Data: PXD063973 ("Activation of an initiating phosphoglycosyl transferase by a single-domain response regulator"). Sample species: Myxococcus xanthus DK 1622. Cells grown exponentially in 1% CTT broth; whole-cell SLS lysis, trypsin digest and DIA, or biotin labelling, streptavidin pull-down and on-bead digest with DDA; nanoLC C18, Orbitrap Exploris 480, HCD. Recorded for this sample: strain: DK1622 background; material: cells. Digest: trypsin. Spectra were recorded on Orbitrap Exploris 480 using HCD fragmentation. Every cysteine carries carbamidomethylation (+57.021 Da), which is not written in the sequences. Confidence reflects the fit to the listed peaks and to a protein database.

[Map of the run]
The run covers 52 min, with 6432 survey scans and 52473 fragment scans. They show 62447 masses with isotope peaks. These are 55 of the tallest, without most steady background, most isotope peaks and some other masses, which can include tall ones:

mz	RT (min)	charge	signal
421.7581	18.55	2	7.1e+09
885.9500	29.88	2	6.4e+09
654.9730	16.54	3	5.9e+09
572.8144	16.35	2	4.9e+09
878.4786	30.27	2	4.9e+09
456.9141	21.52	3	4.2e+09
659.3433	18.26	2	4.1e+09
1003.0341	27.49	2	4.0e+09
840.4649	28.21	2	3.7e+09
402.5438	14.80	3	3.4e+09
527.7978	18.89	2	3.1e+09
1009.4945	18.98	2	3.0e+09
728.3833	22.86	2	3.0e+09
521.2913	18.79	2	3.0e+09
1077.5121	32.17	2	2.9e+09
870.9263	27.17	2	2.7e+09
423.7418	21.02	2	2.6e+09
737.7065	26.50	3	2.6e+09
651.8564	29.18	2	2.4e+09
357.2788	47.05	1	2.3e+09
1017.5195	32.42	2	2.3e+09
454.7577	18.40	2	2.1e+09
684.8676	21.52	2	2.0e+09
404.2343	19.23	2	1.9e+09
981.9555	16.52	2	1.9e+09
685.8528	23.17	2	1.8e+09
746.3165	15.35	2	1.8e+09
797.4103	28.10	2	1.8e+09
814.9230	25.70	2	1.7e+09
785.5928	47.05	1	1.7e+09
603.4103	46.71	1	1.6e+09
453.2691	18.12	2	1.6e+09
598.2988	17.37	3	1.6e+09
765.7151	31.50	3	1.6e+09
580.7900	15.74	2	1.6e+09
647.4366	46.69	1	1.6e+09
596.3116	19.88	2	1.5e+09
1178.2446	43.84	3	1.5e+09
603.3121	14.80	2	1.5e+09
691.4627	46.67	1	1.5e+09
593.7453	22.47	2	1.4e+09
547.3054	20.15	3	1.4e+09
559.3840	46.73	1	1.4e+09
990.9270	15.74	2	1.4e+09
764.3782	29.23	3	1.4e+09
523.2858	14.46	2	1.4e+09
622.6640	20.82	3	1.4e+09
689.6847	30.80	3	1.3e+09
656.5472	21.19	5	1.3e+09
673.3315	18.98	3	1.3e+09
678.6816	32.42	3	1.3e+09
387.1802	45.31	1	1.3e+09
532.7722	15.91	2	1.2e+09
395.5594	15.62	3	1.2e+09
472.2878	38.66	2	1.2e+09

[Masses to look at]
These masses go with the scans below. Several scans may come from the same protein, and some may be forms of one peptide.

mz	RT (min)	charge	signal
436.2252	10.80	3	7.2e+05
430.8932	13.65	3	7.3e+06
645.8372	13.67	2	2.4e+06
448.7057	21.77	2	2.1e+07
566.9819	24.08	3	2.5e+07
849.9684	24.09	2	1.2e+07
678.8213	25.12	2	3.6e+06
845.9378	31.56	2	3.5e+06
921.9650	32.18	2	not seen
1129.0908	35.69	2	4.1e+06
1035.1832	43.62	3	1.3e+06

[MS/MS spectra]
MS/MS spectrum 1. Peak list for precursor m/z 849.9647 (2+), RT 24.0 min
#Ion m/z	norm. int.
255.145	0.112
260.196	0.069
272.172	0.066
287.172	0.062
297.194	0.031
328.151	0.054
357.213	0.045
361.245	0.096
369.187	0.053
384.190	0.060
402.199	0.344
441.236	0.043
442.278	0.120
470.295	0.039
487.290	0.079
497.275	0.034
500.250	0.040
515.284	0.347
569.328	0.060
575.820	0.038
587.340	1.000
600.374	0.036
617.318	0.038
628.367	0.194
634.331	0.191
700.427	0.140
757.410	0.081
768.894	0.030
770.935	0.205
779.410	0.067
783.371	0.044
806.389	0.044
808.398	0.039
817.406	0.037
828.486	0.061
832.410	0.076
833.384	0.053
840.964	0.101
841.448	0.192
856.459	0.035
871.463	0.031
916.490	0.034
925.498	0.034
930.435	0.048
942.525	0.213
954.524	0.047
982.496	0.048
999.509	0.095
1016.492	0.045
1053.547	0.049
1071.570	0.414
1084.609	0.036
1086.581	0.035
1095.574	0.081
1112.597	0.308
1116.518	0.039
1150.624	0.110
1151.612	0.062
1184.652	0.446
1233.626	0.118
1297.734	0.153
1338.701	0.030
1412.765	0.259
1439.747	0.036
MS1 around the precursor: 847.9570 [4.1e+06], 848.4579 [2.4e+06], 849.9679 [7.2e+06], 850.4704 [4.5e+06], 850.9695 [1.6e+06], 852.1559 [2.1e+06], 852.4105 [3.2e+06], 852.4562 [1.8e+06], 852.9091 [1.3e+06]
Annotated peaks:
mz,ion
260.20,y(2)
287.17,b(3)
328.15,internal-PET
357.21,internal-KDI
361.25,y(3)
384.19,b(4)-H2O
402.20,b(4)
441.24,internal-IPET
470.30,internal-KDII
487.29,a(5)
497.28,b(5)-H2O
515.28,b(5)
569.33,y(5)-H2O
587.34,y(5)
600.37,a(6)
628.37,b(6)
700.43,y(6)
757.41,b(7)
770.94,y(13) 2+
828.49,y(7)
840.96,parent-H2O 2+
841.45,parent-NH3 2+
925.50,y(8)-NH3
942.53,y(8)
999.51,b(9)
1071.57,y(9)
1095.57,b(10)-NH3
1112.60,b(10)
1184.65,y(10)
1297.73,y(11)
1338.70,b(12)
1412.77,y(12)
1439.75,b(13)
Plausible peptides:
#1 SAKDIIENQIPETLK (99%)

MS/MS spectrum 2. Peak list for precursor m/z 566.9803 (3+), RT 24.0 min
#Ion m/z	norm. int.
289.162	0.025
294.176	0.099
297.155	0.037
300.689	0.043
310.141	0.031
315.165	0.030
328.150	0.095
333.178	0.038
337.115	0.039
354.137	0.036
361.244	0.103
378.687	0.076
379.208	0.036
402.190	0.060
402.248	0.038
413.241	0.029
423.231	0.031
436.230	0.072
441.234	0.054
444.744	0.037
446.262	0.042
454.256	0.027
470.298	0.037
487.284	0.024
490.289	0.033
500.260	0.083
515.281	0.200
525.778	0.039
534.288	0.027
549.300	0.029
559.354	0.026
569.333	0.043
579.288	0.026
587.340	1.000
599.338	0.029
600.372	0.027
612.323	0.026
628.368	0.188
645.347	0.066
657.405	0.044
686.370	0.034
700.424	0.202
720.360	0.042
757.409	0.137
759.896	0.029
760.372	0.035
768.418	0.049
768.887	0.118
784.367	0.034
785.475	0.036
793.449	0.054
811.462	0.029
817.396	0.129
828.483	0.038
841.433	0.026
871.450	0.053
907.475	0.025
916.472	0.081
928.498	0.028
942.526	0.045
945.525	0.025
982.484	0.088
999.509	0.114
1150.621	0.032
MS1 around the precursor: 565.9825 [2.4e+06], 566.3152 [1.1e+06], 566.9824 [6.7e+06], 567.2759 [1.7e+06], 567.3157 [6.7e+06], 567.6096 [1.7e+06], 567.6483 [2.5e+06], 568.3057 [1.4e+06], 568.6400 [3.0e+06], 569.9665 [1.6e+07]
The same neutral mass as scan 1, in a different charge state and at about the same time. The peaks in common include that scan's b(6), b(7), b(9), y(3), y(5), y(6), y(7) and y(8).
Annotated peaks:
mz,ion
294.18,y(5) 2+
310.14,internal-PET-H2O
315.17,internal-AKD
328.15,internal-PET
361.24,y(3)
379.21,b(7) 2+
436.23,b(8) 2+
441.23,internal-IPET
470.30,internal-KDII
487.28,a(5)
490.29,y(4)
500.26,b(9) 2+
515.28,b(5)
569.33,y(5)-H2O
587.34,y(5)
600.37,a(6)
628.37,b(6)
700.42,y(6)
757.41,b(7)
811.46,y(7)-NH3
828.48,y(7)
871.45,b(8)
942.53,y(8)
982.48,b(9)-NH3
999.51,b(9)
Plausible peptides:
#1 SAKDIIENQIPETLK (99%)
Probable second peptide in the scan: YPSEHGIVGDGWLNR/3 at m/z 567.28, with y(2) 289.16, y(3) 402.25, y(5) 645.35, y(6) 760.37, b(7) 784.37, y(7) 817.40

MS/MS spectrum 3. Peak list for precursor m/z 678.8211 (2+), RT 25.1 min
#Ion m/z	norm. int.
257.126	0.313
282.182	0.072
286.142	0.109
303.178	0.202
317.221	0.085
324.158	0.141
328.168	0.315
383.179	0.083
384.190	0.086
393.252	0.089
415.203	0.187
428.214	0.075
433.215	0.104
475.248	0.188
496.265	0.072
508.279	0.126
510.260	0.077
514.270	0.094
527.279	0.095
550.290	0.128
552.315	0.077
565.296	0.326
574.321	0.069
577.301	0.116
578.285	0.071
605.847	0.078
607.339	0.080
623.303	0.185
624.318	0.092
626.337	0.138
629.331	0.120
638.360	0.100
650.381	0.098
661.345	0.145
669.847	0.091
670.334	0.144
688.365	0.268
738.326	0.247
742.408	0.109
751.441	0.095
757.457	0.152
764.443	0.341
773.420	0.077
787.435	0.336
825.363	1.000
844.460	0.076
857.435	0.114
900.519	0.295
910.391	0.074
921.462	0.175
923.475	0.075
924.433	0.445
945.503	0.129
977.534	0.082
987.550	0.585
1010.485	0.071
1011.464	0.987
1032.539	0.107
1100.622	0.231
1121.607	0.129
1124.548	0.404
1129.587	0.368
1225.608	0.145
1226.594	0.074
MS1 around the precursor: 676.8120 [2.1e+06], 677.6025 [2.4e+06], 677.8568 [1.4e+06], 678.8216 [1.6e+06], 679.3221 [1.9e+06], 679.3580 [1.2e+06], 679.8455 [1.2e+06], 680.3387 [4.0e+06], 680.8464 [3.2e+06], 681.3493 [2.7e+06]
Annotated peaks:
mz,ion
328.17,b(3)-H2O
393.25,y(3)
415.20,b(4)-H2O
433.22,b(4)
508.28,y(4)
514.27,b(5)-H2O
623.30,y(5)
738.33,y(6)
825.36,y(7)
924.43,y(8)
1011.46,y(9)
1124.55,y(10)
1225.61,y(11)
Plausible peptides:
#1 MTISVSN[+0.9840]DDFVK (99%)

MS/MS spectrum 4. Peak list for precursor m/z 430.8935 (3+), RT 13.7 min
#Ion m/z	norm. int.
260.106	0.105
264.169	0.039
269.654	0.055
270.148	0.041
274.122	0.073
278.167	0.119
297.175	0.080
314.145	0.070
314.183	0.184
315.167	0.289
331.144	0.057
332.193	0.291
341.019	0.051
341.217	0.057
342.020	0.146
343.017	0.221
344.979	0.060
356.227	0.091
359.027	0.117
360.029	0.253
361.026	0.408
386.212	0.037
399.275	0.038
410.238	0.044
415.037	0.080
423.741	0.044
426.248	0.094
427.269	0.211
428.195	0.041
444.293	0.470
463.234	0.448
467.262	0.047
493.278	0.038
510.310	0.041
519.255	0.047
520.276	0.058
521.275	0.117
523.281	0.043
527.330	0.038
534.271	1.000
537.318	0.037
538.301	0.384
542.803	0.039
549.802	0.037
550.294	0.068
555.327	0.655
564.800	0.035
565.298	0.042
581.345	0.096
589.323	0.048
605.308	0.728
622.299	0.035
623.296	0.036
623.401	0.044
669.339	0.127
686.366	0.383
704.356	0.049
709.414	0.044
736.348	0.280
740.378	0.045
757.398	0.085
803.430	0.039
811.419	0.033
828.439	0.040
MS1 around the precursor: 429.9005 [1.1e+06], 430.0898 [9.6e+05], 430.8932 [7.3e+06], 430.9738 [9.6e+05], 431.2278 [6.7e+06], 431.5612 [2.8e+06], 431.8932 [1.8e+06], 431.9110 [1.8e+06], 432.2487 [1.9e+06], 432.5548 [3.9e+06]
Annotated peaks:
mz,ion
260.11,internal-QM
269.65,b(5)-NH3 2+
274.12,internal-MAA
278.17,b(5) 2+
314.15,internal-NAQ
314.18,y(3)-H2O
315.17,y(3)-NH3
331.14,internal-AQM
332.19,y(3)
356.23,b(3)
399.28,a(4)
410.24,b(4)-NH3
427.27,b(4)
463.23,y(4)
527.33,a(5)
534.27,y(5)
537.32,b(5)-H2O
538.30,b(5)-NH3
555.33,b(5)
605.31,y(6)
669.34,b(6)-NH3
686.37,b(6)
736.35,y(7)
740.38,b(7)-NH3
757.40,b(7)
811.42,b(8)-NH3
828.44,b(8)
Plausible peptides:
#1 KLNAQMAAMQGK (99%)

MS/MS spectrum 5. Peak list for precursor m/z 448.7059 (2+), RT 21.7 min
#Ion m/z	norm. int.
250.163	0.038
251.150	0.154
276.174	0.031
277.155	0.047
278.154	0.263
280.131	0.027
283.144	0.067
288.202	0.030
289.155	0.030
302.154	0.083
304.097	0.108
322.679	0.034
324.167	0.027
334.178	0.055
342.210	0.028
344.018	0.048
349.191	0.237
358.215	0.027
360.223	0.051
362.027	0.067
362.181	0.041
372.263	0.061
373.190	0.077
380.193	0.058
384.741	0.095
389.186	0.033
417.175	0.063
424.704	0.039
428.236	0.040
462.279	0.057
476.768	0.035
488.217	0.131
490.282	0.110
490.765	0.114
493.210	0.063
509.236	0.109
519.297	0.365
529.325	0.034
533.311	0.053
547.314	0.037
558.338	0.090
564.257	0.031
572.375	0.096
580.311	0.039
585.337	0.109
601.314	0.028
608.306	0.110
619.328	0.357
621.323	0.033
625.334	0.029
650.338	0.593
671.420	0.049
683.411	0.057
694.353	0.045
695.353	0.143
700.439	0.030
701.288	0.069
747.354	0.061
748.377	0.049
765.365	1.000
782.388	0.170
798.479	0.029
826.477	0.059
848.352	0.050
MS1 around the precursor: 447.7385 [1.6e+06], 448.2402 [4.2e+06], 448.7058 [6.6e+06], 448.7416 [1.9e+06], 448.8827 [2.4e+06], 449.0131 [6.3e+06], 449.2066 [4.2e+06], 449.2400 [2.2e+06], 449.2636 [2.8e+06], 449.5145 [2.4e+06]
Annotated peaks:
mz,ion
278.15,y(2)
302.15,internal-MGL
304.10,internal-DMG
349.19,y(3)
373.19,internal-MGLA
462.28,y(4)
519.30,y(5)
650.34,y(6)
747.35,y(7)-H2O
765.37,y(7)
Plausible peptides:
#1 MDMGLAMK (99%)

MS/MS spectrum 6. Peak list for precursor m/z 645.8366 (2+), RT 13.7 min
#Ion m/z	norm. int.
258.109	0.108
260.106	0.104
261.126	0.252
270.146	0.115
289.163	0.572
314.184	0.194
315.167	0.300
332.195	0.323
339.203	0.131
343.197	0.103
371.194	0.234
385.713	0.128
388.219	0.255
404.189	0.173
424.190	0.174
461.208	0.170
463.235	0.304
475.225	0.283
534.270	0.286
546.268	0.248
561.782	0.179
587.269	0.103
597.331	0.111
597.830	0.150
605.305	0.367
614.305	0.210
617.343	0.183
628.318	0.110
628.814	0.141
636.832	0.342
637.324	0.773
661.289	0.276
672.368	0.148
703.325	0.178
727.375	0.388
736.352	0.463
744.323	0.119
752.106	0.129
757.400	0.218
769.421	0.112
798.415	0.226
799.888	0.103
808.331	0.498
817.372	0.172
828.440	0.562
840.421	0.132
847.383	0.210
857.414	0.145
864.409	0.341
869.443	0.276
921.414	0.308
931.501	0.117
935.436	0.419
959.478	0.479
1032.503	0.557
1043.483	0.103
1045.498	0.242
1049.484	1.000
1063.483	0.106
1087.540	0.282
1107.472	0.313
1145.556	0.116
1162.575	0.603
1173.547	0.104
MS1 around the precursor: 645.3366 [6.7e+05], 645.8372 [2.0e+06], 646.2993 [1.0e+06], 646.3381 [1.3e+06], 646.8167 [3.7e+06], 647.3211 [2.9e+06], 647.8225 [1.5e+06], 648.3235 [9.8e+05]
The same neutral mass as scan 4, in a different charge state and at about the same time. Shared peaks include scan 4's b(7), b(8), y(3), y(4), y(5), y(6) and y(7).
Annotated peaks:
mz,ion
260.11,internal-QM
314.18,y(3)-H2O
315.17,y(3)-NH3
332.20,y(3)
339.20,b(3)-NH3
424.19,y(8)-NH3 2+
463.24,y(4)
534.27,y(5)
605.31,y(6)
636.83,parent-H2O 2+
637.32,parent-NH3 2+
736.35,y(7)
757.40,b(7)
828.44,b(8)
847.38,y(8)-NH3
864.41,y(8)
935.44,y(9)
959.48,b(9)
1049.48,y(10)
1087.54,b(10)
1145.56,y(11)-NH3
1162.58,y(11)
Plausible peptides:
#1 KLNAQMAAMQGK (99%)
Probable second peptide in the scan: M[+15.9949]IYAAPNQPGSK/2 at m/z 646.82, with b(2) 261.13, y(4) 388.22, y(7) 727.38, y(8) 798.42, y(9) 869.44

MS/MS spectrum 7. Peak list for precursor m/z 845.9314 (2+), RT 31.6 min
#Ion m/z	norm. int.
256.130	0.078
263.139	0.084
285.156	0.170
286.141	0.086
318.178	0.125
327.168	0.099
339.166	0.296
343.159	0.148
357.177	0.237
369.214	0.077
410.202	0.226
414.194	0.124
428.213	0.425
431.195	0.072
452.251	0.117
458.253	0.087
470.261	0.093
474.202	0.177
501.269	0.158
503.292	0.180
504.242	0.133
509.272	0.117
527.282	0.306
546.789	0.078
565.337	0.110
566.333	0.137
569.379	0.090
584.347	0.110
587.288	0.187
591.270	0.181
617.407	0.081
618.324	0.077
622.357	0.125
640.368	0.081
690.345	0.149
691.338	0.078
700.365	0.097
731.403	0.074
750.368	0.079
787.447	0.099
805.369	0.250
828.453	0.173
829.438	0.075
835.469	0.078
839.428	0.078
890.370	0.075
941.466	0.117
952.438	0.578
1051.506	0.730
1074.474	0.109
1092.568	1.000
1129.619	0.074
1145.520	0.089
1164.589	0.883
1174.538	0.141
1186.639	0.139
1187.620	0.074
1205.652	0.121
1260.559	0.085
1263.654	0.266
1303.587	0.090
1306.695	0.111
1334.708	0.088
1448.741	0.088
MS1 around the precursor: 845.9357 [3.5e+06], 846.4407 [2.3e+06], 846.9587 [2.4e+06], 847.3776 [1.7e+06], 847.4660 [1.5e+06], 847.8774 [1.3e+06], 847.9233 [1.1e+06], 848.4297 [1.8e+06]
Annotated peaks:
mz,ion
285.16,internal-NAV
318.18,y(4)
339.17,b(3)-H2O
357.18,b(3)
410.20,b(4)-H2O
428.21,b(4)
504.24,y(6)
509.27,b(5)-H2O
527.28,b(5)
591.27,y(7)
622.36,b(6)-H2O
640.37,b(6)
690.35,y(8)
805.37,y(9)
952.44,y(10)
1051.51,y(11)
1164.59,y(12)
1187.62,b(11)
1263.65,y(13)
1334.71,y(14)
1448.74,y(15)
Plausible peptides:
#1 EINAVIVFDVSGEGGGK (90%)

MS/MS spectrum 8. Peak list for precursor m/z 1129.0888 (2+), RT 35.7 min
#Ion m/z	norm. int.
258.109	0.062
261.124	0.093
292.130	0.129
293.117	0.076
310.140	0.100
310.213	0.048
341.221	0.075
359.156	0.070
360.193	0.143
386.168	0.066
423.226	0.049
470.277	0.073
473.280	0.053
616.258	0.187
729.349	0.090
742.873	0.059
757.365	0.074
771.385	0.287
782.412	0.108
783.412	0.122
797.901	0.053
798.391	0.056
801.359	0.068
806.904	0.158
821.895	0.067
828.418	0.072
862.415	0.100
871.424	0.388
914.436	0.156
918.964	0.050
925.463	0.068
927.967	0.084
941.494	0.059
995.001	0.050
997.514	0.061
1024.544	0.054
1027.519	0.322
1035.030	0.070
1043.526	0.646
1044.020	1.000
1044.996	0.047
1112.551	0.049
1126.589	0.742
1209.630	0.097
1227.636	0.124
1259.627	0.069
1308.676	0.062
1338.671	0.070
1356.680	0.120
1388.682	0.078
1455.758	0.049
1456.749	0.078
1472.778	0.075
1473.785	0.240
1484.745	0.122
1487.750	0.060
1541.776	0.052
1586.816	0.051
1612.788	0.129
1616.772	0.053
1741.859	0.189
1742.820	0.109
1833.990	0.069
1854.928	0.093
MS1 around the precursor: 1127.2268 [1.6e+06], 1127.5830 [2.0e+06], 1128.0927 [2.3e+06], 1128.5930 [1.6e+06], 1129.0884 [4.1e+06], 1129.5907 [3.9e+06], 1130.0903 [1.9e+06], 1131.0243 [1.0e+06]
Annotated peaks:
mz,ion
258.11,internal-EQ
359.16,internal-TEQ
386.17,internal-EQGA
742.87,b(13) 2+
771.39,b(14) 2+
797.90,b(15)-H2O 2+
798.39,b(15)-NH3 2+
801.36,b(7)
806.90,b(15) 2+
862.42,b(16)-H2O 2+
871.42,b(16) 2+
914.44,b(8)
918.96,b(17)-H2O 2+
927.97,b(17) 2+
1027.52,b(9)
1035.03,b(19) 2+
1126.59,b(10)
1209.63,b(11)-H2O
1227.64,b(11)
1338.67,b(12)-H2O
1356.68,b(12)
1456.75,a(13)
1484.75,b(13)
1541.78,b(14)
1612.79,b(15)
1741.86,b(16)
1854.93,b(17)
Plausible peptides:
#1 SAQFEHTLLVTEQGAEILTVA (99%)

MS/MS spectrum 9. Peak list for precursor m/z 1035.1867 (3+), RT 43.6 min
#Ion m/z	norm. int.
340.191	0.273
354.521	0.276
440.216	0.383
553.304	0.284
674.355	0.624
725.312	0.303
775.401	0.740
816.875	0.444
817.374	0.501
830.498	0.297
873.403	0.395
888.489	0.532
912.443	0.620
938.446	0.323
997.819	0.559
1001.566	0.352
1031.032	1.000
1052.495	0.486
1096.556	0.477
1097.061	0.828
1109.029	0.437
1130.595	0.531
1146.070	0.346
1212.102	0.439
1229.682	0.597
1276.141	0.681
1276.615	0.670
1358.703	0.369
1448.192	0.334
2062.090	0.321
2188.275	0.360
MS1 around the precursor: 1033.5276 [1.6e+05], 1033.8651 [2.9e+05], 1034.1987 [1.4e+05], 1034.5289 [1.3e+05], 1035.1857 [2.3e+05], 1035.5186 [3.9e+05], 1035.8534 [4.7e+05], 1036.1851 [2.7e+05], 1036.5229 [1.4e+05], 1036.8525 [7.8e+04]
Annotated peaks: -
Plausible peptides: no reliable match

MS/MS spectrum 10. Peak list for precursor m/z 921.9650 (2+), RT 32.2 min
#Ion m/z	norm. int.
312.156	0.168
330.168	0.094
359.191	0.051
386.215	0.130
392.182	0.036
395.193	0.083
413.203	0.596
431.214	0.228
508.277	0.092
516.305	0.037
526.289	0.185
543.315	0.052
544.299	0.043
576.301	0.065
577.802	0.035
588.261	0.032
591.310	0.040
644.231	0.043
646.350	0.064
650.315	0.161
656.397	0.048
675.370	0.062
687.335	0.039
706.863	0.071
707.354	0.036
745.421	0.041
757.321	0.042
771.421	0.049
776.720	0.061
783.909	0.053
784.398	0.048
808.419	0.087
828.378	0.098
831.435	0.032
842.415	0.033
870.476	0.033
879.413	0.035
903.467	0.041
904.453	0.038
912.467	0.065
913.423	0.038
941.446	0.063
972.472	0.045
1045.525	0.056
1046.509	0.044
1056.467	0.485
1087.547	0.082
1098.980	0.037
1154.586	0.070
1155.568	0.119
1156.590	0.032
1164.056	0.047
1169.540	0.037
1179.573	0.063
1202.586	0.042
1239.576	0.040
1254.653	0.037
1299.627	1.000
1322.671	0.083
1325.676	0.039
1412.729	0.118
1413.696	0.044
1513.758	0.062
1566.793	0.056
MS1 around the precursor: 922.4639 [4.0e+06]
Annotated peaks:
mz,ion
312.16,b(3)-H2O
330.17,b(3)
359.19,y(3)
413.20,b(4)-H2O
431.21,b(4)
516.31,a(5)
526.29,b(5)-H2O
543.32,y(5)
544.30,b(5)
644.23,internal-PDGCVD
650.32,y(12) 2+
656.40,y(6)
706.86,y(13) 2+
771.42,y(7)
1087.55,y(10)
1202.59,y(11)
1299.63,y(12)
1412.73,y(13)
1513.76,y(14)
Plausible peptides:
#1 DTLTLPDGCVDLAIDPK (99%)

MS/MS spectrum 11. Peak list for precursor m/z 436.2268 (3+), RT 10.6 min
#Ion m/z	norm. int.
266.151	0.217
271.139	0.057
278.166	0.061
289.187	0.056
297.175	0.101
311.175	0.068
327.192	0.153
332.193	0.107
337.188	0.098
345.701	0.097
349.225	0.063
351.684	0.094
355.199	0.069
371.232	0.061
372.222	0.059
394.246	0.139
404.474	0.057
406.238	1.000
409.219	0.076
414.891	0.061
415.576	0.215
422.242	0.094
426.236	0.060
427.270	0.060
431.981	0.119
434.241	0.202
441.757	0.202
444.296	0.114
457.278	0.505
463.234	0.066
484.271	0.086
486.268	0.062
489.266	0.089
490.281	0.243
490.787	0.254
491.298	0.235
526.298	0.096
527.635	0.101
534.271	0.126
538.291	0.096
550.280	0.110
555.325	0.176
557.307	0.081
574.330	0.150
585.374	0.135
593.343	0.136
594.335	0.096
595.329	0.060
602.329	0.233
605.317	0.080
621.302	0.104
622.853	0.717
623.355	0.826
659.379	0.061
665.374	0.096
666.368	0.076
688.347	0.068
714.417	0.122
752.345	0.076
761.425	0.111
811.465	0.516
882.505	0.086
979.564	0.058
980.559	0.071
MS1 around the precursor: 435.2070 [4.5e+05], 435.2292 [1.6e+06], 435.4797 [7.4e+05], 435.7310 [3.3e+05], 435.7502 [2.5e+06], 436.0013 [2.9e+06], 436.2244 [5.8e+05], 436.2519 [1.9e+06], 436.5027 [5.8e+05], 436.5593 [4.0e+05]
Against scan 4, the neutral mass is about 16.00 Da heavier. Recurring here: that scan's b(4), b(5), b(5) 2+, y(3), y(4) and y(5). Moved by the same mass: scan 4's y(7) to 752.35.
Annotated peaks:
mz,ion
278.17,b(5) 2+
332.19,y(3)
351.68,b(6) 2+
414.89,parent-CH4SO 3+
427.27,b(4)
463.23,y(4)
534.27,y(5)
555.33,b(5)
688.35,y(7)-CH4SO
752.35,y(7)
Plausible peptides:
#1 KLNAQM[+15.9949]AAMQGK (90%)

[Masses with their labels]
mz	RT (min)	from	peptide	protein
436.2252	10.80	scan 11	KLNAQM[+15.9949]AAMQGK	SCP-2 sterol transfer family protein (Q1D851)
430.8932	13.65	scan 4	KLNAQMAAMQGK	SCP-2 sterol transfer family protein (Q1D851)
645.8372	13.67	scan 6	KLNAQMAAMQGK	SCP-2 sterol transfer family protein (Q1D851)
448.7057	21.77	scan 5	MDMGLAMK	SCP-2 sterol transfer family protein (Q1D851)
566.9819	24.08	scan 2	SAKDIIENQIPETLK	SCP-2 sterol transfer family protein (Q1D851)
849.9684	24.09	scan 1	SAKDIIENQIPETLK	SCP-2 sterol transfer family protein (Q1D851)
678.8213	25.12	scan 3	MTISVSN[+0.9840]DDFVK	SCP-2 sterol transfer family protein (Q1D851)
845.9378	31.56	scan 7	EINAVIVFDVSGEGGGK	SCP-2 sterol transfer family protein (Q1D851)
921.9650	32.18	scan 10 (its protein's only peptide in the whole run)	DTLTLPDGCVDLAIDPK	Lipoprotein (Q1D122) (rests on one peptide)
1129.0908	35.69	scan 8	SAQFEHTLLVTEQGAEILTVA	map
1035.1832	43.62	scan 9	unknown	-

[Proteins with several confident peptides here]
- Scans 1, 2, 3, 4, 5, 6, 7 and 11: 5 peptides of SCP-2 sterol transfer family protein (MXAN_2963, Q1D851). These scans cover residues 2-16, 24-40, 62-73, 78-89 and 95-102 of its 107 residues.